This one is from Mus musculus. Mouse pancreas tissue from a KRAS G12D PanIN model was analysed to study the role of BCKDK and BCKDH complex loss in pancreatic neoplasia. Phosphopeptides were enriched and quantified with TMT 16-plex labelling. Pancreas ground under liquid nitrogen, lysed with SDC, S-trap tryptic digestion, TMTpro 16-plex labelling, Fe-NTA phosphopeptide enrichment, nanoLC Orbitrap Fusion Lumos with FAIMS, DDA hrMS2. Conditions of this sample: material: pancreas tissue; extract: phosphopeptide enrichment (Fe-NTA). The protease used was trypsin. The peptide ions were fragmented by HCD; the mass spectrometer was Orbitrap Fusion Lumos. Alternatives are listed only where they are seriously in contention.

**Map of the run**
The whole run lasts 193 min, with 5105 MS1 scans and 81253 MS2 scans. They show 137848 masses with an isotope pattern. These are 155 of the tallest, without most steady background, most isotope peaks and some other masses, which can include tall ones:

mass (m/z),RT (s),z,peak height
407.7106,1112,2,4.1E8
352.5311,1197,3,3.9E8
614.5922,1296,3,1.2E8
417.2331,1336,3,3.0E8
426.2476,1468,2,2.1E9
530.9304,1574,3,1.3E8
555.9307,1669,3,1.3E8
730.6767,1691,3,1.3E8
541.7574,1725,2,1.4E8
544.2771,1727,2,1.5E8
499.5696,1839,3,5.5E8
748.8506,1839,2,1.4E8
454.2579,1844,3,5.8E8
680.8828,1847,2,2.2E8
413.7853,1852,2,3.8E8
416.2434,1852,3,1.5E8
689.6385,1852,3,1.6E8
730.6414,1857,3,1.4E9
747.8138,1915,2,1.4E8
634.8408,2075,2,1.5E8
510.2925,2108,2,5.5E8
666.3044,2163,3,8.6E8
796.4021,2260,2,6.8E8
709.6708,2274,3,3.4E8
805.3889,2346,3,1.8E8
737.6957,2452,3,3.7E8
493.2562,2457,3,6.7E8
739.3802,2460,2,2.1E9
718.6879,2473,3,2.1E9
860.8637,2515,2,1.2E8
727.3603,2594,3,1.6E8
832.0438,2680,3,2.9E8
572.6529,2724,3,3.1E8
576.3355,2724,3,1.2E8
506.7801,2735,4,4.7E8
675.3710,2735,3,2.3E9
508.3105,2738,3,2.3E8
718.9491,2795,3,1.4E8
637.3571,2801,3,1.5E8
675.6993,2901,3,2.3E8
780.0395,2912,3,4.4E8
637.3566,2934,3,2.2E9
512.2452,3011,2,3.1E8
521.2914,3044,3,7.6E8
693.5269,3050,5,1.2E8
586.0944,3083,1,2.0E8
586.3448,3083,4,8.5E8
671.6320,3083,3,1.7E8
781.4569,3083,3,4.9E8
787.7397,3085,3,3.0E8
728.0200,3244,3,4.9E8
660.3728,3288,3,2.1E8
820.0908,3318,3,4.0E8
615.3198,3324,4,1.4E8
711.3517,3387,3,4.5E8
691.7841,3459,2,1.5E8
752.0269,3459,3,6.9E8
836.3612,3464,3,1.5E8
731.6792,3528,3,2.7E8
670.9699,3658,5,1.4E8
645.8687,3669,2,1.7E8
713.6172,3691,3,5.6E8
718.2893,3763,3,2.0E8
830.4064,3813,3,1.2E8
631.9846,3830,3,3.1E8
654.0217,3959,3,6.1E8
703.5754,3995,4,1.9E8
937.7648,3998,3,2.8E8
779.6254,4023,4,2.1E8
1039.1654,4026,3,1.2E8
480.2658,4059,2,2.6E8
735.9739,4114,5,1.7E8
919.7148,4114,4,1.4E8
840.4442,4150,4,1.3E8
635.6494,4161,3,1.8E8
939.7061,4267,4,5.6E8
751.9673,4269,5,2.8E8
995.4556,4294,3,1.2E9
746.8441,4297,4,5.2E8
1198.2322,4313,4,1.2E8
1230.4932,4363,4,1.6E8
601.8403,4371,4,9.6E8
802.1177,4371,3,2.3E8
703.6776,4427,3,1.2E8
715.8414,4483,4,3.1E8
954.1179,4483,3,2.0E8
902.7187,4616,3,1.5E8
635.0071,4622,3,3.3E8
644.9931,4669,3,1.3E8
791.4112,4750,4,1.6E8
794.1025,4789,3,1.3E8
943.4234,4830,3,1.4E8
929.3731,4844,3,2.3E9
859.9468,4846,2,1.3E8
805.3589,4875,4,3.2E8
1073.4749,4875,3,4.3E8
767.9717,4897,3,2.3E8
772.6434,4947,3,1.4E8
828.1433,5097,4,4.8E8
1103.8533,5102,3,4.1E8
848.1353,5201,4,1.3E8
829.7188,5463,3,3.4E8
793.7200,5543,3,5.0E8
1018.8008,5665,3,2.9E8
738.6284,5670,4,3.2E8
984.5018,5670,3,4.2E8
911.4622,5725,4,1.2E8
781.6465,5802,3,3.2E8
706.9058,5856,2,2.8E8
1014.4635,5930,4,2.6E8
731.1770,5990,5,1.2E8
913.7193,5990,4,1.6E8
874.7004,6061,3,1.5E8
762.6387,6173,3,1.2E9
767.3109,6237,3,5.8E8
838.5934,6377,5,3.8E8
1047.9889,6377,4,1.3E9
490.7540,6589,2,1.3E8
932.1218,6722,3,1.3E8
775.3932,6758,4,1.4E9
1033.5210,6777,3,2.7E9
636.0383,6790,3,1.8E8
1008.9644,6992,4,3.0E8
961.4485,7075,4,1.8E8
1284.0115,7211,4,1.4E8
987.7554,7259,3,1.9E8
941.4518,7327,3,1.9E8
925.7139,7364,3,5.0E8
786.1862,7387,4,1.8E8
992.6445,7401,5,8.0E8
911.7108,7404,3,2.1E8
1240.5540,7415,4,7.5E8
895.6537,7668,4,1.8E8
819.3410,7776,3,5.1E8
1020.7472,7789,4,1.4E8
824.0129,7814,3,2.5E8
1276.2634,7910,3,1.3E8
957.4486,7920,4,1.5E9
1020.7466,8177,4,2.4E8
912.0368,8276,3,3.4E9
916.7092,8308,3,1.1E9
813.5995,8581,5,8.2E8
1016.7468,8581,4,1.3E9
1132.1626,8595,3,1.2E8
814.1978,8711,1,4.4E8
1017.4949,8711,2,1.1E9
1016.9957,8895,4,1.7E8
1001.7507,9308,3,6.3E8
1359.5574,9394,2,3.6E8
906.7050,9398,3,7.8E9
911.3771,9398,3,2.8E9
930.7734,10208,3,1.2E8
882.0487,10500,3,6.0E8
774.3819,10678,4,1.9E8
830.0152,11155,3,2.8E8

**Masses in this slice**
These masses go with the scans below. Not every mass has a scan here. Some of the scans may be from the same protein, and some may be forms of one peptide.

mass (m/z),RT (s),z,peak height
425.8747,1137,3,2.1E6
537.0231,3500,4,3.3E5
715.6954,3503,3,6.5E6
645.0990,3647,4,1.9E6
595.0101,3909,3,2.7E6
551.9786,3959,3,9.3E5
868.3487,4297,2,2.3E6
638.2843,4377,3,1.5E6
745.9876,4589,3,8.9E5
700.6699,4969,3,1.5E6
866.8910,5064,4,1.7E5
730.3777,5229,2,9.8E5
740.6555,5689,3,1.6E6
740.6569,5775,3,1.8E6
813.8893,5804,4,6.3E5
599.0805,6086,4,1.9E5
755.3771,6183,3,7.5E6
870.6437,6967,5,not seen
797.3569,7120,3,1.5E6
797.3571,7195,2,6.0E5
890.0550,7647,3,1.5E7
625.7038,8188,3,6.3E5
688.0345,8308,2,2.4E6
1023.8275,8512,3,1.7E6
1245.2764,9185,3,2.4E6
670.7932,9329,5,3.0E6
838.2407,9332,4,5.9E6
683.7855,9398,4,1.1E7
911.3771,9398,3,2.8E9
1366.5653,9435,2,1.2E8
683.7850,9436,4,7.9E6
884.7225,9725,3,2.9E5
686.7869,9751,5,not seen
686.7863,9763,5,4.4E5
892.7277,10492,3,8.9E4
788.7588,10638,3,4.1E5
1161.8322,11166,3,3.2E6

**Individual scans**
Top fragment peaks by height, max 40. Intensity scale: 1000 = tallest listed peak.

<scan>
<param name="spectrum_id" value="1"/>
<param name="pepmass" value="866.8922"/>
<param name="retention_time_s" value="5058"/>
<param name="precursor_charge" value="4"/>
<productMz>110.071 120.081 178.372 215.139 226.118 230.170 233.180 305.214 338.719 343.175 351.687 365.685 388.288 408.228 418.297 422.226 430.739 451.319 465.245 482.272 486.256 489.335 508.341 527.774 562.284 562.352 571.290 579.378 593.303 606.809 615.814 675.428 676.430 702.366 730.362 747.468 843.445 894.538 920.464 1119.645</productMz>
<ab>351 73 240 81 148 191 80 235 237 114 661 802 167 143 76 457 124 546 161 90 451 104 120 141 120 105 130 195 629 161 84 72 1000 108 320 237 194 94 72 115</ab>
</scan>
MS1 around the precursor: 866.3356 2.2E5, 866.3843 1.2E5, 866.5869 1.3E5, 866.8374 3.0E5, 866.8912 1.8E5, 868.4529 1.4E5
Peptide call: (+304.21)-C(+57.02)QHLQT(+79.97)SAMETSRS(+79.97)PS(+79.97)PQFAPQK(+304.21) (35%) or (+304.21)-C(+57.02)QHLQT(+79.97)SAMETS(+79.97)RS(+79.97)PSPQFAPQK(+304.21) (15%) or (+304.21)-C(+57.02)QHLQTS(+79.97)AMETSRS(+79.97)PS(+79.97)PQFAPQK(+304.21) (10%) or (+304.21)-C(+57.02)QHLQT(+79.97)SAMETS(+79.97)RSPS(+79.97)PQFAPQK(+304.21) (10%)
From: Protein Shroom2 (Shroom2, A2ALU4), if the peptide is right
Fragment assignments for the leading candidate:
451.319,y1 +K(+304.21)
579.378,y2 +Q
676.430,y3 +P
338.719,y3^2
747.468,y4 +A
894.538,y5 +F
1119.645,y7 +PQ
465.245,b1 +(+304.21)-C(+57.02)
593.303,b2 +Q
730.362,b3 +H
365.685,b3^2
843.445,b4 +L
422.226,b4^2
486.256,b5^2 +Q
562.352,y2-NH3
527.774,b6-H3PO4^2
571.290,b7-H3PO4^2
606.809,b8-H3PO4^2
702.366,a3
226.118,int PQ
110.071,immonium H
120.081,immonium F
305.214,intact tag

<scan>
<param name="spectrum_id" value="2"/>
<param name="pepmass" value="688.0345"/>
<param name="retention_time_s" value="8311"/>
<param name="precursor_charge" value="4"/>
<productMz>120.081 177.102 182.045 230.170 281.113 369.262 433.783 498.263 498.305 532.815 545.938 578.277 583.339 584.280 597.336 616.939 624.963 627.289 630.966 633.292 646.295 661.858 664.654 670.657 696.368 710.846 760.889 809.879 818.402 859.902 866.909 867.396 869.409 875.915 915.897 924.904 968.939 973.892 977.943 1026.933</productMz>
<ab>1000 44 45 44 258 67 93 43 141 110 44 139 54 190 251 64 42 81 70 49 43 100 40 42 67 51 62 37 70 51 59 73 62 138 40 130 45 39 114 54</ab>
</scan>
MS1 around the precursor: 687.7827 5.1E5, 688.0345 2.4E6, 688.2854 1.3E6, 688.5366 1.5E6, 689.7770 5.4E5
Peptide call: (+304.21)-K(+304.21)EES(+79.97)EES(+79.97)EDDM(+15.99)GFGLFD as its M+1 isotope (99%)
From: Large ribosomal subunit protein P1 (Rplp1, P47955)
Fragment assignments:
281.113,y2 +FD
369.262,b1^2 +(+304.21)-K(+304.21)
433.783,b2^2 +E
498.305,b3^2 +E
710.846,b6^2 +S(+79.97)EE
973.892,b10^2
532.815,b4-H3PO4^2
597.336,b5-H3PO4^2
661.858,b6-H3PO4^2
809.879,b8-H3PO4^2
867.396,b9-H3PO4^2
924.904,b10-H3PO4^2
1026.933,b12-H3PO4^2
120.081,immonium F

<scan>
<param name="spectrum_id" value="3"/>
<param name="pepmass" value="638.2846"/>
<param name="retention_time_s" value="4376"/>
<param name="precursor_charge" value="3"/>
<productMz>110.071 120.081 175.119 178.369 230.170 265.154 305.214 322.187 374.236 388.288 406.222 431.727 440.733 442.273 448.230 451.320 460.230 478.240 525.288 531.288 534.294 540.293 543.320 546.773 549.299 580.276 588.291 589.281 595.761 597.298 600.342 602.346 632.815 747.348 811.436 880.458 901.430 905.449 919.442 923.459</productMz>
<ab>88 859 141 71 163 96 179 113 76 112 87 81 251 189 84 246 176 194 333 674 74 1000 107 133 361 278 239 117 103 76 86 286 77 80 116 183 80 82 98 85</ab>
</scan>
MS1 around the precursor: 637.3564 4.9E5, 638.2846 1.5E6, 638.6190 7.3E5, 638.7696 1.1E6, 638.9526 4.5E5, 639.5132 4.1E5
Peptide call: (+304.21)-HTGPNS(+79.97)PDTANDGFV (99%)
From: Heterogeneous nuclear ribonucleoprotein H (Hnrnph1, O35737) (or a close relative)
Fragment assignments:
265.154,y2 +FV
442.273,b1 +(+304.21)-H
543.320,b2 +T
600.342,b3 +G
811.436,b5 +PN
406.222,b5^2
595.761,b8^2 +S(+79.97)PD
880.458,b6-H3PO4
440.733,b6-H3PO4^2
546.773,b8-H3PO4^2
597.298,b9-H3PO4^2
632.815,b10-H3PO4^2
747.348,b12-H3PO4^2
110.071,immonium H
120.081,immonium F
305.214,intact tag

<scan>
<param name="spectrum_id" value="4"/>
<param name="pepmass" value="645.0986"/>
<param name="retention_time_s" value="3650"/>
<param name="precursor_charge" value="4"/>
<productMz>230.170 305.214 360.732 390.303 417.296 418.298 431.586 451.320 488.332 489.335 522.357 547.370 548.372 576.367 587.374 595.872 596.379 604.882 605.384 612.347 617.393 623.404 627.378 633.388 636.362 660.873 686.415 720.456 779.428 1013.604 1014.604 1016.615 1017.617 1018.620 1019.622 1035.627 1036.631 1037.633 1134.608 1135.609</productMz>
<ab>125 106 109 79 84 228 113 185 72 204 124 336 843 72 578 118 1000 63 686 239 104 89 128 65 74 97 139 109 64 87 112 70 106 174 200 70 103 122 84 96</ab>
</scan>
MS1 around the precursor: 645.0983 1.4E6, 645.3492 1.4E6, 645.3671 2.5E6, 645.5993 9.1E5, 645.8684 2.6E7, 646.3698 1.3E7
Peptide call: (+304.21)-K(+304.21)SQSDS(+79.97)PPASPSPTAK(+304.21) (70%) or (+304.21)-K(+304.21)SQS(+79.97)DSPPASPSPTAK(+304.21) (10%) or (+304.21)-K(+304.21)S(+79.97)QSDSPPASPSPTAK(+304.21) (5%)
From: Protein phosphatase 1, regulatory subunit 12B (Ppp1r12b, A0A571BGD8)
Fragment assignments for the leading candidate:
451.320,y1 +K(+304.21)
522.357,y2 +A
623.404,y3 +T
720.456,y4 +P
360.732,y4^2
612.347,b6-H3PO4^2
660.873,b7-H3PO4^2
305.214,intact tag

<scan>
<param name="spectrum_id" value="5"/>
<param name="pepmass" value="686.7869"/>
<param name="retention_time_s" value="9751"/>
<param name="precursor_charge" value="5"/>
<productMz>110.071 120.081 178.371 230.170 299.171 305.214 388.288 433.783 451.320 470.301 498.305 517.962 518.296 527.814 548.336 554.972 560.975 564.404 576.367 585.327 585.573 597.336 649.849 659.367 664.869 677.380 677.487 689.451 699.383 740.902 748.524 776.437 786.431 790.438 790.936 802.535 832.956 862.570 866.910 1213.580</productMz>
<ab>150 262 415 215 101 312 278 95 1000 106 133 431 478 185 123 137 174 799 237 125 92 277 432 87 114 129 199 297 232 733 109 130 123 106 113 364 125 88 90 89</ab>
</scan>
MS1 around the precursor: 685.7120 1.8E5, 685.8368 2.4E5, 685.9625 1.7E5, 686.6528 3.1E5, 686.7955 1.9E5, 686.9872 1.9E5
Peptide call: (+304.21)-SALILHDDEVT(+79.97)VTEDK(+304.21)INALIK(+304.21) (95%)
From: Large ribosomal subunit protein P1 (Rplp1, P47955)
Fragment assignments:
451.320,y1 +K(+304.21)
564.404,y2 +I
677.487,y3 +L
748.524,y4 +A
862.570,y5 +N
576.367,b3 +(+304.21)-SAL
689.451,b4 +I
802.535,b5 +L
470.301,b6^2 +H
527.814,b7^2 +D
585.327,b8^2 +D
649.849,b9^2 +E
699.383,b10^2 +V
740.902,b11-H3PO4^2
790.438,b12-H3PO4^2
299.171,int INA
548.336,int DK(+304.21)
659.367,int EDK(+304.21)-H2O
677.380,int EDK(+304.21)
110.071,immonium H
305.214,intact tag
790.936,b12-H3PO4^2 isotope

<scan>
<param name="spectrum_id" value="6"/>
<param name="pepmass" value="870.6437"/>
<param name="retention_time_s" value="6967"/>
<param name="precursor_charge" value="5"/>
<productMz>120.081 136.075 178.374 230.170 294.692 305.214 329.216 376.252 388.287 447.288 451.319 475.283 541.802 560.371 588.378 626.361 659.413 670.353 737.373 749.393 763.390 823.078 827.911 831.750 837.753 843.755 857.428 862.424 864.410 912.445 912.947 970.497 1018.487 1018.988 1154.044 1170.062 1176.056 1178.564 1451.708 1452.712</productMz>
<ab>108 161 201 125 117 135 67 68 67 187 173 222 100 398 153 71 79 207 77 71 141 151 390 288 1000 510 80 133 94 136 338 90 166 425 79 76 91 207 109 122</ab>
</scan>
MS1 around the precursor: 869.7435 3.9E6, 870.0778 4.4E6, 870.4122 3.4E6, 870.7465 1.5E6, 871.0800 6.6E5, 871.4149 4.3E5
Peptide call: (+304.21)-AAIPPPVY(+79.97)EEPDRPRSPTGPSNSFLANMGGTVAHK(+304.21) (45%) or (+304.21)-AAIPPPVYEEPDRPRS(+79.97)PTGPSNSFLANMGGTVAHK(+304.21) (10%)
From: Splicing factor 45 (Rbm17, Q8JZX4), if the peptide is right
Fragment assignments for the leading candidate:
451.319,y1 +K(+304.21)
588.378,y2 +H
294.692,y2^2
659.413,y3 +A
376.252,b1 +(+304.21)-A
447.288,b2 +A
560.371,b3 +I
1451.708,b10
120.081,immonium F
136.075,immonium Y
305.214,intact tag
1452.712,b10 isotope

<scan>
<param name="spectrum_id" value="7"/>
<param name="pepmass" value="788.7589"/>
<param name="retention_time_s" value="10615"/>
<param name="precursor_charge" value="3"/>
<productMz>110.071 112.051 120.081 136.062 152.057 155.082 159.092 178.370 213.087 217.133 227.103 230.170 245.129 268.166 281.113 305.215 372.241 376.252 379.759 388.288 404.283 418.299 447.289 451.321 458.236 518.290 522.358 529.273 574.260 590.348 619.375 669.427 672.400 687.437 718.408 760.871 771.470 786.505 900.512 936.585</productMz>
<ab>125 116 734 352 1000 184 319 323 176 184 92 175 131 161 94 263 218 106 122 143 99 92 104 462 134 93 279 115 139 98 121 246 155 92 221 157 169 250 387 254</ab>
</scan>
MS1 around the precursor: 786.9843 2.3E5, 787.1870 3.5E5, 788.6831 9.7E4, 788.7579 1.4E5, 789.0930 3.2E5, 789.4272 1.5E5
Peptide call: (+304.21)-AAGVS(+79.97)VEPFWPGLFAK(+304.21) (99%)
From: Large ribosomal subunit protein P1 (Rplp1, P47955)
Fragment assignments:
451.321,y1 +K(+304.21)
522.358,y2 +A
669.427,y3 +F
936.585,y6 +PGL
376.252,b1 +(+304.21)-A
447.289,b2 +A
672.400,b5-H3PO4
771.470,b6-H3PO4
900.512,b7-H3PO4
268.166,int PGL
120.081,immonium F
159.092,immonium W
305.215,intact tag

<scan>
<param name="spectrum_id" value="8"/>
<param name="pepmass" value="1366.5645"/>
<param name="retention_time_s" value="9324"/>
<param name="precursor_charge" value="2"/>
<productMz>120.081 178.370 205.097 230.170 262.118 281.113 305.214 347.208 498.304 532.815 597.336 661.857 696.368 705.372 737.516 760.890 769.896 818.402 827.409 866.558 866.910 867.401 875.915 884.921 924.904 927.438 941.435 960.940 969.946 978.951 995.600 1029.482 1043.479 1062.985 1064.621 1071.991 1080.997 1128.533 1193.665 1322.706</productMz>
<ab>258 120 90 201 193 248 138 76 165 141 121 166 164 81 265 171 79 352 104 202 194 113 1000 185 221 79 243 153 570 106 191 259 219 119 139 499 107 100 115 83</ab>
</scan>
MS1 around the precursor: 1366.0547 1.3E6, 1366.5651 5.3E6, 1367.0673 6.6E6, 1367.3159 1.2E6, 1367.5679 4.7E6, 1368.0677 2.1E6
Peptide call: (+304.21)-K(+304.21)EES(+79.97)EES(+79.97)EDDMGFGLFD (99%)
From: Large ribosomal subunit protein P1 (Rplp1, P47955)
Fragment assignments:
281.113,y2 +FD
737.516,b1 +(+304.21)-K(+304.21)
866.558,b2 +E
995.600,b3 +E
1064.621,b4-H3PO4
1193.665,b5-H3PO4
1322.706,b6-H3PO4
867.401,b9-H3PO4^2
924.904,b10-H3PO4^2
262.118,int GFG
120.081,immonium F
305.214,intact tag

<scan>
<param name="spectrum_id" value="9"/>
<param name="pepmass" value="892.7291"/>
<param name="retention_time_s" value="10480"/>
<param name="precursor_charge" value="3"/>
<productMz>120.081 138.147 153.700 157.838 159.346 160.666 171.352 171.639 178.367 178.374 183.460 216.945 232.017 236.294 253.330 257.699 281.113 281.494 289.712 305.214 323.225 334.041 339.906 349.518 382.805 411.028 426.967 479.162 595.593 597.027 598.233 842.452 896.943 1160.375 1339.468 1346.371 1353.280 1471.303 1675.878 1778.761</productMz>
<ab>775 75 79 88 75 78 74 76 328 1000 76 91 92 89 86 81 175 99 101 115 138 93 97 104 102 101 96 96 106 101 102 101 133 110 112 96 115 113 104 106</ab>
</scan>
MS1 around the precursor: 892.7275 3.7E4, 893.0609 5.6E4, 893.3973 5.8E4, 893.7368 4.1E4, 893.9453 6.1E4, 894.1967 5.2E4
Peptide call: unidentified

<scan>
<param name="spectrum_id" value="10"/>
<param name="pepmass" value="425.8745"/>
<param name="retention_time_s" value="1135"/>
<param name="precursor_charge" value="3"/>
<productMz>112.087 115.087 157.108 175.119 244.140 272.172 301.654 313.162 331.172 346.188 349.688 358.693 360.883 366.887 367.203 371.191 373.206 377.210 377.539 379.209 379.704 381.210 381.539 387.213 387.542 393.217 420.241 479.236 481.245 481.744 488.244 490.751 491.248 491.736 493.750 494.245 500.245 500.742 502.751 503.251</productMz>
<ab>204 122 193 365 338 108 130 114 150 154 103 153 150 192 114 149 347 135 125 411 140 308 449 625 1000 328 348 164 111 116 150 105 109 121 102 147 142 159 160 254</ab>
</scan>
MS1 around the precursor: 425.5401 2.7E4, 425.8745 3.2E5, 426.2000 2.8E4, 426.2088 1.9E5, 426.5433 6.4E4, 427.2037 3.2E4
Peptide call: (+304.21)-DRDRSS(+79.97)R (55%) or (+304.21)-DRDRS(+79.97)SR (40%)
From: Putative RNA-binding protein Luc7-like 2 (Luc7l2, Q7TNC4)
Fragment assignments for the leading candidate:
175.119,y1 +R
420.241,b1 +(+304.21)-D
346.188,b3^2 +RD
157.108,y1-H2O
244.140,y2-H3PO4
331.172,y3-H3PO4
301.654,y5-H3PO4^2
379.704,y6-H3PO4^2
393.217,precursor-H3PO4^3
112.087,immonium R-NH3

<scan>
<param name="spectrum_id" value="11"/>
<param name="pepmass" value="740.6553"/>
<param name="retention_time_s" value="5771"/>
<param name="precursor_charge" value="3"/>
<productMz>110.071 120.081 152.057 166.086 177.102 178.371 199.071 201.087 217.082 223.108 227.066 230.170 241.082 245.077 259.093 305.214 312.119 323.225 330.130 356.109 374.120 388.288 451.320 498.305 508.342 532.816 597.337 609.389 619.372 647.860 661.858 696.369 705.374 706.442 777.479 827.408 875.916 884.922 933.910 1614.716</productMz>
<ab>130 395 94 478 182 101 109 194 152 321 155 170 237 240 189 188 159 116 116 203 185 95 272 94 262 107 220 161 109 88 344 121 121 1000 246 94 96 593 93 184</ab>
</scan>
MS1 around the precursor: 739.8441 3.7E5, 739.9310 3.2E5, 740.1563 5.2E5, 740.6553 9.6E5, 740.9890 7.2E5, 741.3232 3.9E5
Peptide call: (+304.21)-K(+304.21)EES(+79.97)EESEDDMGF (99%)
From: Large ribosomal subunit protein P1 (Rplp1, P47955)
Fragment assignments:
166.086,y1 +F
223.108,y2 +G
498.305,b3^2 +(+304.21)-K(+304.21)EE
933.910,b10^2
532.816,b4-H3PO4^2
597.337,b5-H3PO4^2
661.858,b6-H3PO4^2
705.374,b7-H3PO4^2
827.408,b9-H3PO4^2
884.922,b10-H3PO4^2
120.081,immonium F
305.214,intact tag

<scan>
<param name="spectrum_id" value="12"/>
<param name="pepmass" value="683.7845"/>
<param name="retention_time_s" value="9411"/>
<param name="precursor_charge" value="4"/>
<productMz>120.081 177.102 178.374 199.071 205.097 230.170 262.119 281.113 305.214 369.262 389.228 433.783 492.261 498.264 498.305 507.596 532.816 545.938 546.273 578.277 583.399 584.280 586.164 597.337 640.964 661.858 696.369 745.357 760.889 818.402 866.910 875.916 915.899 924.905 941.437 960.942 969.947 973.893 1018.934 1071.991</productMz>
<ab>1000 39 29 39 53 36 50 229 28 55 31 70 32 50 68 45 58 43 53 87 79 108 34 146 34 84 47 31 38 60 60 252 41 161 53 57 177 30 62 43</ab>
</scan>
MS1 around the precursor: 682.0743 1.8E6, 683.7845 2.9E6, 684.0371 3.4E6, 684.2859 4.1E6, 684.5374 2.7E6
Peptide call: (+304.21)-K(+304.21)EES(+79.97)EES(+79.97)EDDMGFGLFD (99%)
From: Large ribosomal subunit protein P1 (Rplp1, P47955)
Fragment assignments:
281.113,y2 +FD
369.262,b1^2 +(+304.21)-K(+304.21)
433.783,b2^2 +E
498.305,b3^2 +E
973.893,b10^2
532.816,b4-H3PO4^2
597.337,b5-H3PO4^2
661.858,b6-H3PO4^2
745.357,b7-H3PO4^2
924.905,b10-H3PO4^2
1018.934,b12-H3PO4^2
177.102,int GF-CO
205.097,int GF
262.119,int GFG
120.081,immonium F
305.214,intact tag

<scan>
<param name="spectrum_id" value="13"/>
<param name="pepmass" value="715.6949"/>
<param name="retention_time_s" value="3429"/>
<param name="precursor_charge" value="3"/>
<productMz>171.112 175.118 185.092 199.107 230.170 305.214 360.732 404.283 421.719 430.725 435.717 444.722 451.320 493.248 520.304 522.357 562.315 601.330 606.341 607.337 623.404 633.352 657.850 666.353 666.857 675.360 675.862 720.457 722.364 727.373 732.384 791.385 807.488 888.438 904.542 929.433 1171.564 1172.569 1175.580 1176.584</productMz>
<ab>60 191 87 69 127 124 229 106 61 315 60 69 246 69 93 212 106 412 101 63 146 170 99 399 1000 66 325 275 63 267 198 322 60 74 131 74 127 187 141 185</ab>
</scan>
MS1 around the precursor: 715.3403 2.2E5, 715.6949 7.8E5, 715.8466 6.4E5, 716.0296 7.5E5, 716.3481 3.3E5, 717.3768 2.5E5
Peptide call: (+304.21)-SQSDS(+79.97)PPASPSPTAK(+304.21) (99%)
From: Protein phosphatase 1, regulatory subunit 12B (Ppp1r12b, A0A571BGD8)
Fragment assignments:
451.320,y1 +K(+304.21)
522.357,y2 +A
623.404,y3 +T
720.457,y4 +P
360.732,y4^2
807.488,y5 +S
904.542,y6 +P
520.304,b2 +(+304.21)-SQ
607.337,b3 +S
722.364,b4 +D
791.385,b5-H3PO4
888.438,b6-H3PO4
305.214,intact tag

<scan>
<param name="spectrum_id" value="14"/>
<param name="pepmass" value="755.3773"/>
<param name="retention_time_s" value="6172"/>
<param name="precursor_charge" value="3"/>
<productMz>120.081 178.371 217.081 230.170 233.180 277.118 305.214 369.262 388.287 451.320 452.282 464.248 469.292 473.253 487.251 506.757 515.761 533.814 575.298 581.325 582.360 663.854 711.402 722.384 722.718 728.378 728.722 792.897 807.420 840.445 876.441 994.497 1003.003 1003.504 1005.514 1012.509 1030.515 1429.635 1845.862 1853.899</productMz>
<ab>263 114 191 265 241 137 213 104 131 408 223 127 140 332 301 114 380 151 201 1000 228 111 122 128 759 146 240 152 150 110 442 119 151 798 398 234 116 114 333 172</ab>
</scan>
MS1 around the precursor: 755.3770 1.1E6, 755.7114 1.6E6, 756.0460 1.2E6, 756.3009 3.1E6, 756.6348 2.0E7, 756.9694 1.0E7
Peptide call: (+304.21)-K(+304.21)MS(+79.97)EMEEEMK(+304.21) (99%)
From: Protein phosphatase 1, regulatory subunit 12B (Ppp1r12b, A0A571BGD8)
Fragment assignments:
451.320,y1 +K(+304.21)
582.360,y2 +M
711.402,y3 +E
840.445,y4 +E
369.262,b1^2 +(+304.21)-K(+304.21)
1429.635,y9-H3PO4
469.292,b3-H3PO4^2
533.814,b4-H3PO4^2
663.854,b6-H3PO4^2
728.378,b7-H3PO4^2
792.897,b8-H3PO4^2
722.718,precursor-H3PO4^3
305.214,intact tag

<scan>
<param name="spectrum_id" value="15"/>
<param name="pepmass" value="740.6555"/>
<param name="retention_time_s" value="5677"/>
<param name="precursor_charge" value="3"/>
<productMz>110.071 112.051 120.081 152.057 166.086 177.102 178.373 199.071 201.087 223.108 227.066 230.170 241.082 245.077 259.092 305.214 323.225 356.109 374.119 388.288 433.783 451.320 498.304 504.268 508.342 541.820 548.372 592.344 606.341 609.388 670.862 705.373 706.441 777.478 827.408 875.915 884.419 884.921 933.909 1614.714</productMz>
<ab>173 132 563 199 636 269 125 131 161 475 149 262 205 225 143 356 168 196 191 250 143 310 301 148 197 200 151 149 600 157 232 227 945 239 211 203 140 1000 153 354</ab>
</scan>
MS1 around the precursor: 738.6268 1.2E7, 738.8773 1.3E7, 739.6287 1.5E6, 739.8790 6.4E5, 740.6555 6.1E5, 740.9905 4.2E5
The same precursor as scan 11, but 2 min earlier. A modification may sit on another residue here, which would move the fragments between the two sites. The peaks in common include that scan's b3^2, b10^2, y1 and y2.
Peptide call: (+304.21)-K(+304.21)EESEES(+79.97)EDDMGF (99%)
From: Large ribosomal subunit protein P1 (Rplp1, P47955)
Fragment assignments:
166.086,y1 +F
223.108,y2 +G
433.783,b2^2 +(+304.21)-K(+304.21)E
498.304,b3^2 +E
541.820,b4^2 +S
606.341,b5^2 +E
670.862,b6^2 +E
933.909,b10^2
705.373,b7-H3PO4^2
827.408,b9-H3PO4^2
884.921,b10-H3PO4^2
227.066,int ED-H2O
241.082,int EE-H2O
245.077,int ED
259.092,int EE
120.081,immonium F
305.214,intact tag

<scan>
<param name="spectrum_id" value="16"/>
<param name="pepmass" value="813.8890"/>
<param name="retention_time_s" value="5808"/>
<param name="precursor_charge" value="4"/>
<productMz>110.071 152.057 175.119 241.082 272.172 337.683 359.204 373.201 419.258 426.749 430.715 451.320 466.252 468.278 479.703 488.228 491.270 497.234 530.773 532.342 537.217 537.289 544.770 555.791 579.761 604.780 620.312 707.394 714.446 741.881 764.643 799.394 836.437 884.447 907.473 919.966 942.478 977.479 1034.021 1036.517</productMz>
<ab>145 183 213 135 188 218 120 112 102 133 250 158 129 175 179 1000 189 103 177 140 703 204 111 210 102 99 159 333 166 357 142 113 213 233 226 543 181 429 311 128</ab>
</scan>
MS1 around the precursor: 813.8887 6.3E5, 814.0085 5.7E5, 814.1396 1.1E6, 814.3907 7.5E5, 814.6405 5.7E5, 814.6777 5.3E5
Peptide call: (+304.21)-YHS(+79.97)ADDILDAGLDQQQRPQYIHER (99%)
From: Protein Shroom2 (Shroom2, A2ALU4)
Fragment assignments:
175.119,y1 +R
942.478,y7
741.881,y11^2
799.394,y12^2 +D
884.447,y14^2 +GL
919.966,y15^2 +A
977.479,y16^2 +D
1034.021,y17^2 +L
468.278,b1 +(+304.21)-Y
479.703,b5^2
537.217,b6^2 +D
337.683,b3-H3PO4^2
373.201,b4-H3PO4^2
430.715,b5-H3PO4^2
488.228,b6-H3PO4^2
544.770,b7-H3PO4^2
110.071,immonium H

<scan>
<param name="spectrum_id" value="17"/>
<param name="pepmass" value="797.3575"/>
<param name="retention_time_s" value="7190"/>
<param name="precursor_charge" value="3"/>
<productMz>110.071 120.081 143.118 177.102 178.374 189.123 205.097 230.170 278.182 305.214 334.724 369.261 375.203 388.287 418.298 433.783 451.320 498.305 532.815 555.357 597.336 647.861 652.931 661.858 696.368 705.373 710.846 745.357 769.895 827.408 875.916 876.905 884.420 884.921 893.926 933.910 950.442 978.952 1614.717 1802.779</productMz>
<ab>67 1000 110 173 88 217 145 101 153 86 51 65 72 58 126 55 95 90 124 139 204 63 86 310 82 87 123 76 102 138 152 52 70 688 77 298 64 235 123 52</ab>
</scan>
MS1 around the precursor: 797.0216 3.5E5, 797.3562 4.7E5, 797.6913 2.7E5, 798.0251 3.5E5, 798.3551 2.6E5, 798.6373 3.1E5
Relative to scan 15, the neutral mass is about 170.11 Da heavier. The peaks in common include that scan's b2^2, b3^2 and b10^2.
Peptide call: (+304.21)-K(+304.21)EES(+79.97)EESEDDMGFGL (99%)
From: Large ribosomal subunit protein P1 (Rplp1, P47955)
Fragment assignments:
189.123,y2 +GL
369.261,b1^2 +(+304.21)-K(+304.21)
433.783,b2^2 +E
498.305,b3^2 +E
710.846,b6^2 +S(+79.97)EE
933.910,b10^2
375.203,y4-H2O
532.815,b4-H3PO4^2
597.336,b5-H3PO4^2
661.858,b6-H3PO4^2
705.373,b7-H3PO4^2
745.357,b7-H2O^2
769.895,b8-H3PO4^2
827.408,b9-H3PO4^2
884.921,b10-H3PO4^2
950.442,b11-H3PO4^2
978.952,b12-H3PO4^2
177.102,int GF-CO
205.097,int GF
120.081,immonium F
305.214,intact tag

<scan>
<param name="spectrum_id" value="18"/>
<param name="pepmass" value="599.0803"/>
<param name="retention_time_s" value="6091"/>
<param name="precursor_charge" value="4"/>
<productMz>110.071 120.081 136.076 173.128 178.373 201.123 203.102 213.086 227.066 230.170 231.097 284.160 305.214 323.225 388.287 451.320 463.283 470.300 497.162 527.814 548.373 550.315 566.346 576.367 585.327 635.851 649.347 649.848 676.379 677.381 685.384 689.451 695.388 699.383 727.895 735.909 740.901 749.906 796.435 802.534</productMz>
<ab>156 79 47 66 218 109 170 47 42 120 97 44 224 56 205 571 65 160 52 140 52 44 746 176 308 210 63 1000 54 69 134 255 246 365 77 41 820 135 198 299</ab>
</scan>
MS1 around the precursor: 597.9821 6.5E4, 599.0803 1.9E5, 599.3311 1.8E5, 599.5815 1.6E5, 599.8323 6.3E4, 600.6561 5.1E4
Compared with scan 5, the neutral mass is about 1036.61 Da lighter. The peaks in common include scan 5's b4, b5, b6^2, b7^2, b8^2, b9^2, b10^2 and y1.
Peptide call: (+304.21)-SALILHDDEVTVTEDK(+304.21) (99%)
From: Large ribosomal subunit protein P1 (Rplp1, P47955)
Fragment assignments:
451.320,y1 +K(+304.21)
566.346,y2 +D
695.388,y3 +E
796.435,y4 +T
463.283,b2 +(+304.21)-SA
576.367,b3 +L
689.451,b4 +I
802.534,b5 +L
470.300,b6^2 +H
527.814,b7^2 +D
585.327,b8^2 +D
649.848,b9^2 +E
699.383,b10^2 +V
749.906,b11^2 +T
677.381,y3-H2O
740.901,b11-H2O^2
548.373,a3
173.128,int VT-CO
201.123,int VT
203.102,int TE-CO
213.086,int TE-H2O
231.097,int TE
497.162,int HDDE
110.071,immonium H
305.214,intact tag

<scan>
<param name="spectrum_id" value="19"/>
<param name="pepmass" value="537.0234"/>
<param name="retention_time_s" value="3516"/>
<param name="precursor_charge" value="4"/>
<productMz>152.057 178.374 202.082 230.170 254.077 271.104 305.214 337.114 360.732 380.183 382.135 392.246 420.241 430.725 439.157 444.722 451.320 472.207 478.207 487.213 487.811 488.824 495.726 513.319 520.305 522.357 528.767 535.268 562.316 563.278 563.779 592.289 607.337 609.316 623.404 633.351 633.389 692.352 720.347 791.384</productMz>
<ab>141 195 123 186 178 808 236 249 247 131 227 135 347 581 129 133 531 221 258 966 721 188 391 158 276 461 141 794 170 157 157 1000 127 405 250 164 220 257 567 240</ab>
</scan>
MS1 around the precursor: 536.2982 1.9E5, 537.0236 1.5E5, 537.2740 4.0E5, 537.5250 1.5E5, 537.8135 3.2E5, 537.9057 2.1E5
The same neutral mass as scan 13, at another charge. The peaks in common include that scan's b2, b3, y1, y2, y3 and y4^2.
Peptide call: (+304.21)-SQSDS(+79.97)PPASPSPTAK(+304.21) (95%)
From: Protein phosphatase 1, regulatory subunit 12B (Ppp1r12b, A0A571BGD8)
Fragment assignments:
451.320,y1 +K(+304.21)
522.357,y2 +A
623.404,y3 +T
360.732,y4^2 +P
392.246,b1 +(+304.21)-S
520.305,b2 +Q
607.337,b3 +S
791.384,b5-H3PO4
305.214,intact tag

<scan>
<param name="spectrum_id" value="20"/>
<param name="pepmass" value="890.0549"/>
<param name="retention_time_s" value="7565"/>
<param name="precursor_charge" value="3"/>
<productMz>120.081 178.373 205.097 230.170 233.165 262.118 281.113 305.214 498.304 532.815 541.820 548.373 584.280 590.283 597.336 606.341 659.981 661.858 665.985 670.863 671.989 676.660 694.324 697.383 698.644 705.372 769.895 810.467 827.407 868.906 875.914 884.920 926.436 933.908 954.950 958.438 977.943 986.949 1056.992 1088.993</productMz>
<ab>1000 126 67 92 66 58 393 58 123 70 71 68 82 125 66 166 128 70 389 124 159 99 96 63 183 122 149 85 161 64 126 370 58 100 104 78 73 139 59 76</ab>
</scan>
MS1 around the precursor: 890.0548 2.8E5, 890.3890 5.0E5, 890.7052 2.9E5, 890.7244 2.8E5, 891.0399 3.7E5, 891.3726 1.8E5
Against scan 15, this peptide measures about 448.20 Da heavier. The peaks in common include that scan's b3^2, b4^2, b5^2, b6^2 and b10^2.
Peptide call: (+304.21)-K(+304.21)EESEES(+79.97)EDDM(+15.99)GFGLFD (60%) or (+304.21)-K(+304.21)EES(+79.97)EESEDDM(+15.99)GFGLFD (35%)
From: Large ribosomal subunit protein P1 (Rplp1, P47955)
Fragment assignments for the leading candidate:
281.113,y2 +FD
498.304,b3^2 +(+304.21)-K(+304.21)EE
541.820,b4^2 +S
606.341,b5^2 +E
670.863,b6^2 +E
933.908,b10^2
532.815,b4-H2O^2
597.336,b5-H2O^2
661.858,b6-H2O^2
705.372,b7-H3PO4^2
769.895,b8-H3PO4^2
827.407,b9-H3PO4^2
884.920,b10-H3PO4^2
958.438,b11-H3PO4^2
986.949,b12-H3PO4^2
1088.993,b14-H3PO4^2
205.097,int GF
262.118,int GFG
120.081,immonium F
305.214,intact tag

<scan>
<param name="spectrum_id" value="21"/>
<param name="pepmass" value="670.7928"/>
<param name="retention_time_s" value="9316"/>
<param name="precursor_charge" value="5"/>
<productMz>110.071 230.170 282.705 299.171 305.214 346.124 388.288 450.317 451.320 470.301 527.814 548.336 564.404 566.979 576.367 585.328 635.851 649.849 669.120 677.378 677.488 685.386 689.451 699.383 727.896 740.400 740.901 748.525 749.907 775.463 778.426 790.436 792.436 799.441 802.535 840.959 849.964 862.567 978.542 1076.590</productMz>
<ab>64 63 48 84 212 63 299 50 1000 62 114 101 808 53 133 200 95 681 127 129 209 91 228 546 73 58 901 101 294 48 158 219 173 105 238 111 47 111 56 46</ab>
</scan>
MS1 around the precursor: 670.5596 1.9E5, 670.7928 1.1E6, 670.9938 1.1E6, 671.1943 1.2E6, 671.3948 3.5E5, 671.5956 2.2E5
Against scan 5, the neutral mass is about 79.97 Da lighter. Recurring here: that scan's b8^2, b9^2, b10^2, y1, y2, y3, y4 and y5.
Peptide call: (+304.21)-SALILHDDEVTVTEDK(+304.21)INALIK(+304.21) (99%)
From: Large ribosomal subunit protein P1 (Rplp1, P47955)
Fragment assignments:
451.320,y1 +K(+304.21)
564.404,y2 +I
282.705,y2^2
677.488,y3 +L
748.525,y4 +A
862.567,y5 +N
576.367,b3 +(+304.21)-SAL
689.451,b4 +I
802.535,b5 +L
470.301,b6^2 +H
527.814,b7^2 +D
585.328,b8^2 +D
649.849,b9^2 +E
699.383,b10^2 +V
749.907,b11^2 +T
799.441,b12^2 +V
849.964,b13^2 +T
792.436,b16^3 +EDK(+304.21)
740.901,b11-H2O^2
790.436,b12-H2O^2
840.959,b13-H2O^2
299.171,int INA
346.124,int TED
548.336,int DK(+304.21)
677.378,int EDK(+304.21)
775.463,int DK(+304.21)IN
778.426,int TEDK(+304.21)
110.071,immonium H
305.214,intact tag

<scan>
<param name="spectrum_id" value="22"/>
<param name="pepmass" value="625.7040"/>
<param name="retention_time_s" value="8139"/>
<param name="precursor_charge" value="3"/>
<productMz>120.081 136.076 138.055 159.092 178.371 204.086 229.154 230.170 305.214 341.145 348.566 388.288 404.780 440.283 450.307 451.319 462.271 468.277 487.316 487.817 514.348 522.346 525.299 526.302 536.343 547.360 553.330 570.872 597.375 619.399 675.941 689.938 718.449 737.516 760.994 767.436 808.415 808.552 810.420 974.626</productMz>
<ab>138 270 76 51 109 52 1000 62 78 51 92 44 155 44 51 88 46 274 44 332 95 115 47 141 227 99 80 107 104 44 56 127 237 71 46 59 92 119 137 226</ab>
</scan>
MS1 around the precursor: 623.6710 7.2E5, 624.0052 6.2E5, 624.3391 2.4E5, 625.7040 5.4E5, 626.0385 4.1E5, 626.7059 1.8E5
Peptide call: (+304.21)-K(+304.21)APS(+79.97)PPPLGLPL (99%)
From: Protein Shroom2 (Shroom2, A2ALU4)
Fragment assignments:
229.154,y2 +PL
737.516,b1 +(+304.21)-K(+304.21)
808.552,b2 +A
404.780,b2^2
767.436,b9^2
974.626,b4-H3PO4
487.817,b4-H3PO4^2
536.343,b5-H3PO4^2
689.938,b8-H3PO4^2
718.449,b9-H3PO4^2
462.271,int PPPLG
305.214,intact tag

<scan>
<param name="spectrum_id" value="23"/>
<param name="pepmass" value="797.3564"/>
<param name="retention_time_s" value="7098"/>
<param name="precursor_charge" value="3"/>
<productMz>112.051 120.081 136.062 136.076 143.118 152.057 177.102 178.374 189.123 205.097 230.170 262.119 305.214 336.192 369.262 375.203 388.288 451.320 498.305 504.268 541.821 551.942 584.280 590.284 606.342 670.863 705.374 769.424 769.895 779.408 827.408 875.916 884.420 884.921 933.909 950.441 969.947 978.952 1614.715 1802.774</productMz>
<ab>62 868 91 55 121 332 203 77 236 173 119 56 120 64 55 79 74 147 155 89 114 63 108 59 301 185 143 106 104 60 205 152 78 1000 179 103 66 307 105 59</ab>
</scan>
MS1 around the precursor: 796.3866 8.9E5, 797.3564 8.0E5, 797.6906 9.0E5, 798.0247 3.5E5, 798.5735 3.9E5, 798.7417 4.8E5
The same precursor as scan 17, but 2 min earlier. A modification may sit on another residue here, which would move the fragments between the two sites. Shared peaks include scan 17's b1^2, b3^2, b10^2 and y2.
Peptide call: (+304.21)-K(+304.21)EESEES(+79.97)EDDMGFGL (99%)
From: Large ribosomal subunit protein P1 (Rplp1, P47955)
Fragment assignments:
189.123,y2 +GL
336.192,y3 +F
369.262,b1^2 +(+304.21)-K(+304.21)
498.305,b3^2 +EE
541.821,b4^2 +S
606.342,b5^2 +E
670.863,b6^2 +E
933.909,b10^2
375.203,y4-H2O
705.374,b7-H3PO4^2
769.895,b8-H3PO4^2
827.408,b9-H3PO4^2
884.921,b10-H3PO4^2
950.441,b11-H3PO4^2
978.952,b12-H3PO4^2
177.102,int GF-CO
205.097,int GF
262.119,int GFG
120.081,immonium F
305.214,intact tag

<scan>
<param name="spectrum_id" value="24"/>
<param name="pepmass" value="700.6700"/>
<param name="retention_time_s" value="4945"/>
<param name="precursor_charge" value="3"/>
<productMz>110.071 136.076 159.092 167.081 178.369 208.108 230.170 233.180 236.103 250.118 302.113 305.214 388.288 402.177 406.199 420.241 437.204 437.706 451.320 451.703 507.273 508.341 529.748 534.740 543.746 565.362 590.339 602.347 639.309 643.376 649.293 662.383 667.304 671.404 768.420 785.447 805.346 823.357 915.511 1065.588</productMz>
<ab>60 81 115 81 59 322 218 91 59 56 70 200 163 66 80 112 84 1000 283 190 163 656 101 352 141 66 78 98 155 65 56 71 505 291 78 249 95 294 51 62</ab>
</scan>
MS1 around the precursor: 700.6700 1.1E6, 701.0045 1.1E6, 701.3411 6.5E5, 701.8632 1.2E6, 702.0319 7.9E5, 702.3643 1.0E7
Peptide call: (+304.21)-DSC(+57.02)SS(+79.97)PPSLNYGK(+304.21) (90%) or (+304.21)-DSC(+57.02)S(+79.97)SPPSLNYGK(+304.21) (10%)
From: Protein Shroom2 (Shroom2, A2ALU4)
Fragment assignments for the leading candidate:
451.320,y1 +K(+304.21)
508.341,y2 +G
671.404,y3 +Y
785.447,y4 +N
590.339,y8^2
420.241,b1 +(+304.21)-D
507.273,b2 +S
667.304,b3 +C(+57.02)
768.420,y4-NH3
1065.588,y7-NH3
649.293,b3-H2O
823.357,b5-H3PO4
639.309,a3
136.076,immonium Y
305.214,intact tag

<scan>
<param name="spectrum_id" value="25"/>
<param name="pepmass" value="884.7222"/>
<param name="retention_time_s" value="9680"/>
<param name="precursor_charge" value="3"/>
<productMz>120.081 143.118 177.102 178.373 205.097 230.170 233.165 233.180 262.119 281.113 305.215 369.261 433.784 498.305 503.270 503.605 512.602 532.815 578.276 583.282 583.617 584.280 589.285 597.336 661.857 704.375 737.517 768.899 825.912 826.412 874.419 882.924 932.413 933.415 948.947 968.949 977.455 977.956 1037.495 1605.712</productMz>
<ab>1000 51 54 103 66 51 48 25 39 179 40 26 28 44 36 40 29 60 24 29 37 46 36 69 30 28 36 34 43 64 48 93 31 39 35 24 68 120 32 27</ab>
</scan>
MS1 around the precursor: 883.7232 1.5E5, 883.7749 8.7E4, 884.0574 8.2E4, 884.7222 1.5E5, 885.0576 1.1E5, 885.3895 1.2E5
Compared with scan 12, this peptide measures about 79.96 Da lighter. The peaks in common include that scan's b1^2, b2^2, b3^2 and y2.
Peptide call: (+304.21)-K(+304.21)EES(+79.97)EESEDDMGFGLFD (90%)
From: Large ribosomal subunit protein P1 (Rplp1, P47955)
Fragment assignments:
281.113,y2 +FD
737.517,b1 +(+304.21)-K(+304.21)
369.261,b1^2
433.784,b2^2 +E
498.305,b3^2 +E
532.815,b4-H3PO4^2
597.336,b5-H3PO4^2
661.857,b6-H3PO4^2
177.102,int GF-CO
205.097,int GF
262.119,int GFG
120.081,immonium F
305.215,intact tag

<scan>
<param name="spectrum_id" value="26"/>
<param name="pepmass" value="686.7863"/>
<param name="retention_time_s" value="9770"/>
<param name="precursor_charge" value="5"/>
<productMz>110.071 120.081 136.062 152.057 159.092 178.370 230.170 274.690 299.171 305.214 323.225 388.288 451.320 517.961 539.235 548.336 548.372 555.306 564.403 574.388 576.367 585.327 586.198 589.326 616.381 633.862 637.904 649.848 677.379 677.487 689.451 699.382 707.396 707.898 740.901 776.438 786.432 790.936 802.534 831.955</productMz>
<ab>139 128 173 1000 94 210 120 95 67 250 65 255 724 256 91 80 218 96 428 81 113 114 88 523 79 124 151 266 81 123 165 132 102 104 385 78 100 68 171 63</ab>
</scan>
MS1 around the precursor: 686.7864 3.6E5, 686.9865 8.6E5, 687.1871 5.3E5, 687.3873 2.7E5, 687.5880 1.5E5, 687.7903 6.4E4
The same precursor as scan 5 and at about the same time. The peaks in common include that scan's b4, b5, b8^2, b9^2, b10^2, y1, y2 and y3.
Peptide call: (+304.21)-SALILHDDEVT(+79.97)VTEDK(+304.21)INALIK(+304.21) (80%) or (+304.21)-SALILHDDEVTVT(+79.97)EDK(+304.21)INALIK(+304.21) (10%)
From: Large ribosomal subunit protein P1 (Rplp1, P47955)
Fragment assignments for the leading candidate:
451.320,y1 +K(+304.21)
564.403,y2 +I
677.487,y3 +L
576.367,b3 +(+304.21)-SAL
689.451,b4 +I
802.534,b5 +L
585.327,b8^2 +HDD
649.848,b9^2 +E
699.382,b10^2 +V
740.901,b11-H3PO4^2
548.372,a3
299.171,int INA
677.379,int EDK(+304.21)
110.071,immonium H
305.214,intact tag

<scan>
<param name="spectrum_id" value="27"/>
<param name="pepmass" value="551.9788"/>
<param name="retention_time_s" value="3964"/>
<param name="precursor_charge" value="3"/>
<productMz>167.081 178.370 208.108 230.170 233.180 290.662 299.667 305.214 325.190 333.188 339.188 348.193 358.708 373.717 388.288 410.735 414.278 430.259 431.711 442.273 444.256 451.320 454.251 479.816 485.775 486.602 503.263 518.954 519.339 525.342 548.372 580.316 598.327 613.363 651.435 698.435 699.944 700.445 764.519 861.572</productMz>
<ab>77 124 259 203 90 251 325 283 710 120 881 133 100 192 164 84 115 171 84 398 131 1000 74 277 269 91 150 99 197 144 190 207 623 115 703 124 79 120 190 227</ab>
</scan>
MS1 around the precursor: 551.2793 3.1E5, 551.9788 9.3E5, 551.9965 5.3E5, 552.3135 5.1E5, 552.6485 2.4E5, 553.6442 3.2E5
Peptide call: (+304.21)-HSS(+79.97)PPLTVK(+304.21) (85%) or (+304.21)-HS(+79.97)SPPLTVK(+304.21) (10%)
From: Terf1 (TRF1)-interacting nuclear factor 2 (Tinf2, A0A2I3BRL3)
Fragment assignments for the leading candidate:
451.320,y1 +K(+304.21)
651.435,y3 +TV
764.519,y4 +L
861.572,y5 +P
479.816,y6^2 +P
442.273,b1 +(+304.21)-H
598.327,b3-H3PO4
299.667,b3-H3PO4^2
348.193,b4-H3PO4^2
414.278,a1
305.214,intact tag

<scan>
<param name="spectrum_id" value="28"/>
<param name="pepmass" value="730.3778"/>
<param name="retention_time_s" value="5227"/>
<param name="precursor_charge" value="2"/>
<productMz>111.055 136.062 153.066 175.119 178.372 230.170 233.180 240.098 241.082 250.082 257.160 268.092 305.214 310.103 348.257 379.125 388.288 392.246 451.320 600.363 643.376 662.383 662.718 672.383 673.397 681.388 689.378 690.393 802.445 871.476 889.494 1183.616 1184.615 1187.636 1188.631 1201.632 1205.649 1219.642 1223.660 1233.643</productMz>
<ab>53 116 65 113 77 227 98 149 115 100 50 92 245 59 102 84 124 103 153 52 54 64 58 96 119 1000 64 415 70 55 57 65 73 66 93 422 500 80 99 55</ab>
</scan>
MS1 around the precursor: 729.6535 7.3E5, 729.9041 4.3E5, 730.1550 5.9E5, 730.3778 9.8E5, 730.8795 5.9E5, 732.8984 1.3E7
Peptide call: (+304.21)-SVS(+79.97)ELSLQGR (95%)
From: Ras-interacting protein 1 (Rasip1, Q3U0S6)
Fragment assignments:
175.119,y1 +R
673.397,y6
802.445,y7 +E
392.246,b1 +(+304.21)-S
871.476,y8-H3PO4
689.378,b4-H3PO4
889.494,b6-H3PO4
1187.636,b9-H3PO4
681.388,precursor-H3PO4^2
305.214,intact tag
1188.631,b9-H3PO4 isotope

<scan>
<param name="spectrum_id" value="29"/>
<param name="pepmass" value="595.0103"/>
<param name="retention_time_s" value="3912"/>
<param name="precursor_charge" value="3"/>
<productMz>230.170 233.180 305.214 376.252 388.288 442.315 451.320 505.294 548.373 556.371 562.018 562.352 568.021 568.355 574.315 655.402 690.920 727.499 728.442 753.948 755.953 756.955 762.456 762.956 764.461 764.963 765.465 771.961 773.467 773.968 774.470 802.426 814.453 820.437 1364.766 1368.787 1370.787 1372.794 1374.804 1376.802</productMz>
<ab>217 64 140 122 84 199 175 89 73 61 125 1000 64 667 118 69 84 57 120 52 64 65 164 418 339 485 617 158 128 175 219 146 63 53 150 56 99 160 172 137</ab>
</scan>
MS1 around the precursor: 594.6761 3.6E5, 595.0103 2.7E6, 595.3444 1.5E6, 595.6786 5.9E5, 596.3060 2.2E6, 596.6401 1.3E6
Peptide call: (+304.21)-AES(+79.97)IDK(+304.21)K(+304.21) (65%) or (+304.21)-AES(+79.97)EVK(+304.21)K(+304.21) (30%)
From: Charged multivesicular body protein 5 (Chmp5, Q9D7S9), if the peptide is right
Fragment assignments for the leading candidate:
451.320,y1 +K(+304.21)
442.315,y2^2 +K(+304.21)
556.371,y4^2 +ID
376.252,b1 +(+304.21)-A
505.294,b2 +E
655.402,y6-H3PO4^2
574.315,b3-H3PO4
802.426,b5-H3PO4
562.352,precursor-H3PO4^3
305.214,intact tag

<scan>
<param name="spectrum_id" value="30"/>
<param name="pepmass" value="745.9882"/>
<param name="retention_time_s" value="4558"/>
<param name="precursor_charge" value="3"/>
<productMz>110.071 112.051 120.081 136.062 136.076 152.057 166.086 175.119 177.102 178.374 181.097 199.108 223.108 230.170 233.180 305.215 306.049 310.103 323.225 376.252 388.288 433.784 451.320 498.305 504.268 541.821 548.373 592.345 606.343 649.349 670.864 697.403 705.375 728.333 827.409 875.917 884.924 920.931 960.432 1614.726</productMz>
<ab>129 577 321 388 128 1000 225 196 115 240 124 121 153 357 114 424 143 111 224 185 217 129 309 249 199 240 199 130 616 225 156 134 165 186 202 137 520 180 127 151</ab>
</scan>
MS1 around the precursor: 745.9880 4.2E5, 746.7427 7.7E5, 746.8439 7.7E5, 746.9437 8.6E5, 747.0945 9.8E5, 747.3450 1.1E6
Compared with scan 15, the neutral mass is about 16.00 Da heavier. Recurring here: scan 15's b2^2, b3^2, b4^2, b5^2, b6^2, y1 and y2.
Peptide call: (+304.21)-K(+304.21)EESEES(+79.97)EDDM(+15.99)GF (99%)
From: Large ribosomal subunit protein P1 (Rplp1, P47955)
Fragment assignments:
166.086,y1 +F
223.108,y2 +G
433.784,b2^2 +(+304.21)-K(+304.21)E
498.305,b3^2 +E
541.821,b4^2 +S
606.343,b5^2 +E
670.864,b6^2 +E
705.375,b7-H3PO4^2
827.409,b9-H3PO4^2
884.924,b10-H3PO4^2
120.081,immonium F
305.215,intact tag

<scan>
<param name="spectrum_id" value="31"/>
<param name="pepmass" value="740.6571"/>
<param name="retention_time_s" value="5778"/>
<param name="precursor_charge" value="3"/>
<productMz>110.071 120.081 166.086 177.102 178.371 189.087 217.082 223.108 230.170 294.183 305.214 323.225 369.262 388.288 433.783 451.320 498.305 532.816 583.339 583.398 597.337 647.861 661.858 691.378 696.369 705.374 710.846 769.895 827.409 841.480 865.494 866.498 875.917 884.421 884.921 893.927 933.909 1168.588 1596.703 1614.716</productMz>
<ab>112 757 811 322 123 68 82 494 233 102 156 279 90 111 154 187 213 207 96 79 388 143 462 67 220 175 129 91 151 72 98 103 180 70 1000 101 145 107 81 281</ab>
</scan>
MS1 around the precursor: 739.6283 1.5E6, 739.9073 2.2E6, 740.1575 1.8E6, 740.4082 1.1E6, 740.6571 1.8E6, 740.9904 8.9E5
Same precursor as scan 15, but 2 min later. A modification may sit on another residue here, which would move the fragments between the two sites. Recurring here: that scan's b2^2, b3^2, b10^2, y1 and y2.
Peptide call: (+304.21)-K(+304.21)EES(+79.97)EESEDDMGF (99%)
From: Large ribosomal subunit protein P1 (Rplp1, P47955)
Fragment assignments:
166.086,y1 +F
223.108,y2 +G
369.262,b1^2 +(+304.21)-K(+304.21)
433.783,b2^2 +E
498.305,b3^2 +E
710.846,b6^2 +S(+79.97)EE
933.909,b10^2
532.816,b4-H3PO4^2
597.337,b5-H3PO4^2
661.858,b6-H3PO4^2
705.374,b7-H3PO4^2
769.895,b8-H3PO4^2
827.409,b9-H3PO4^2
884.921,b10-H3PO4^2
189.087,int ES-CO
217.082,int ES
120.081,immonium F
305.214,intact tag

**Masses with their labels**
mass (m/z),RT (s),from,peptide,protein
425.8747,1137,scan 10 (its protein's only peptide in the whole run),(+304.21)-DRDRSS(+79.97)R (site uncertain),Luc7l2 (rests on one peptide)
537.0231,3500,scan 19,(+304.21)-SQSDS(+79.97)PPASPSPTAK(+304.21),Ppp1r12b
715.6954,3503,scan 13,(+304.21)-SQSDS(+79.97)PPASPSPTAK(+304.21),Ppp1r12b
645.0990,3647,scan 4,(+304.21)-K(+304.21)SQSDS(+79.97)PPASPSPTAK(+304.21) (site uncertain),Ppp1r12b
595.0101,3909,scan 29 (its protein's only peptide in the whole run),(+304.21)-AES(+79.97)IDK(+304.21)K(+304.21) (uncertain),"Chmp5, if the peptide is right (rests on one peptide)"
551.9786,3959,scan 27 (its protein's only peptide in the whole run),(+304.21)-HSS(+79.97)PPLTVK(+304.21) (site uncertain),Tinf2 (rests on one peptide)
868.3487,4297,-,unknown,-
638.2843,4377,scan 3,(+304.21)-HTGPNS(+79.97)PDTANDGFV,Hnrnph1 (or a close relative)
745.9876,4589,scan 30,(+304.21)-K(+304.21)EESEES(+79.97)EDDM(+15.99)GF,Rplp1
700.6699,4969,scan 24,(+304.21)-DSC(+57.02)SS(+79.97)PPSLNYGK(+304.21) (site uncertain),Shroom2
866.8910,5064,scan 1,(+304.21)-C(+57.02)QHLQT(+79.97)SAMETSRS(+79.97)PS(+79.97)PQFAPQK(+304.21) (only a guess),"Shroom2, if the peptide is right"
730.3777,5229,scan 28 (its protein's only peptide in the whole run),(+304.21)-SVS(+79.97)ELSLQGR,Rasip1 (rests on one peptide)
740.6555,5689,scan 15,(+304.21)-K(+304.21)EESEES(+79.97)EDDMGF,Rplp1
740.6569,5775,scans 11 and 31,(+304.21)-K(+304.21)EES(+79.97)EESEDDMGF,Rplp1
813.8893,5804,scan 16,(+304.21)-YHS(+79.97)ADDILDAGLDQQQRPQYIHER,Shroom2
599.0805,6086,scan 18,(+304.21)-SALILHDDEVTVTEDK(+304.21),Rplp1
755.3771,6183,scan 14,(+304.21)-K(+304.21)MS(+79.97)EMEEEMK(+304.21),Ppp1r12b
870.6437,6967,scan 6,(+304.21)-AAIPPPVY(+79.97)EEPDRPRSPTGPSNSFLANMGGTVAHK(+304.21) (only a guess),"Rbm17, if the peptide is right"
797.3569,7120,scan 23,(+304.21)-K(+304.21)EESEES(+79.97)EDDMGFGL,Rplp1
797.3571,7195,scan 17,(+304.21)-K(+304.21)EES(+79.97)EESEDDMGFGL,Rplp1
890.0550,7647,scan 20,(+304.21)-K(+304.21)EESEES(+79.97)EDDM(+15.99)GFGLFD (site uncertain),Rplp1
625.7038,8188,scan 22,(+304.21)-K(+304.21)APS(+79.97)PPPLGLPL,Shroom2
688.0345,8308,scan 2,(+304.21)-K(+304.21)EES(+79.97)EES(+79.97)EDDM(+15.99)GFGLFD as its M+1 isotope,Rplp1
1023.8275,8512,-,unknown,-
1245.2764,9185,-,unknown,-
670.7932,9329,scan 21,(+304.21)-SALILHDDEVTVTEDK(+304.21)INALIK(+304.21),Rplp1
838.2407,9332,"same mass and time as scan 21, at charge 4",(+304.21)-SALILHDDEVTVTEDK(+304.21)INALIK(+304.21),Rplp1
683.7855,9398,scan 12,(+304.21)-K(+304.21)EES(+79.97)EES(+79.97)EDDMGFGLFD,Rplp1
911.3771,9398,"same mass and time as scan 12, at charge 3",(+304.21)-K(+304.21)EES(+79.97)EES(+79.97)EDDMGFGLFD,Rplp1
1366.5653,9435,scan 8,(+304.21)-K(+304.21)EES(+79.97)EES(+79.97)EDDMGFGLFD,Rplp1
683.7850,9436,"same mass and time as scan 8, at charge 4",(+304.21)-K(+304.21)EES(+79.97)EES(+79.97)EDDMGFGLFD,Rplp1
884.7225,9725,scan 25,(+304.21)-K(+304.21)EES(+79.97)EESEDDMGFGLFD,Rplp1
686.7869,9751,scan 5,(+304.21)-SALILHDDEVT(+79.97)VTEDK(+304.21)INALIK(+304.21),Rplp1
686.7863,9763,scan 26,(+304.21)-SALILHDDEVT(+79.97)VTEDK(+304.21)INALIK(+304.21) (site uncertain),Rplp1
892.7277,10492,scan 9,unknown,-
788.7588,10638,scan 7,(+304.21)-AAGVS(+79.97)VEPFWPGLFAK(+304.21),Rplp1
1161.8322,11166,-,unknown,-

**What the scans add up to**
- Scans 2, 5, 7, 8, 11, 12, 15, 17, 18, 20, 21, 23, 25, 26, 30 and 31: 6 peptides of Large ribosomal subunit protein P1 (Rplp1, P47955). These scans cover residues 12-49 and 98-114 of its 114 residues.
- Scans 4, 13, 14 and 19: 3 peptides of Protein phosphatase 1, regulatory subunit 12B (Ppp1r12b, A0A571BGD8). These scans cover residues 16-31 and 149-158 of its 186 residues.
- Scans 16, 22 and 24: 3 peptides of Protein Shroom2 (Shroom2, A2ALU4). These scans cover residues 315-326, 933-956 and 1161-1173 of its 1481 residues. Scan 1 may belong here too.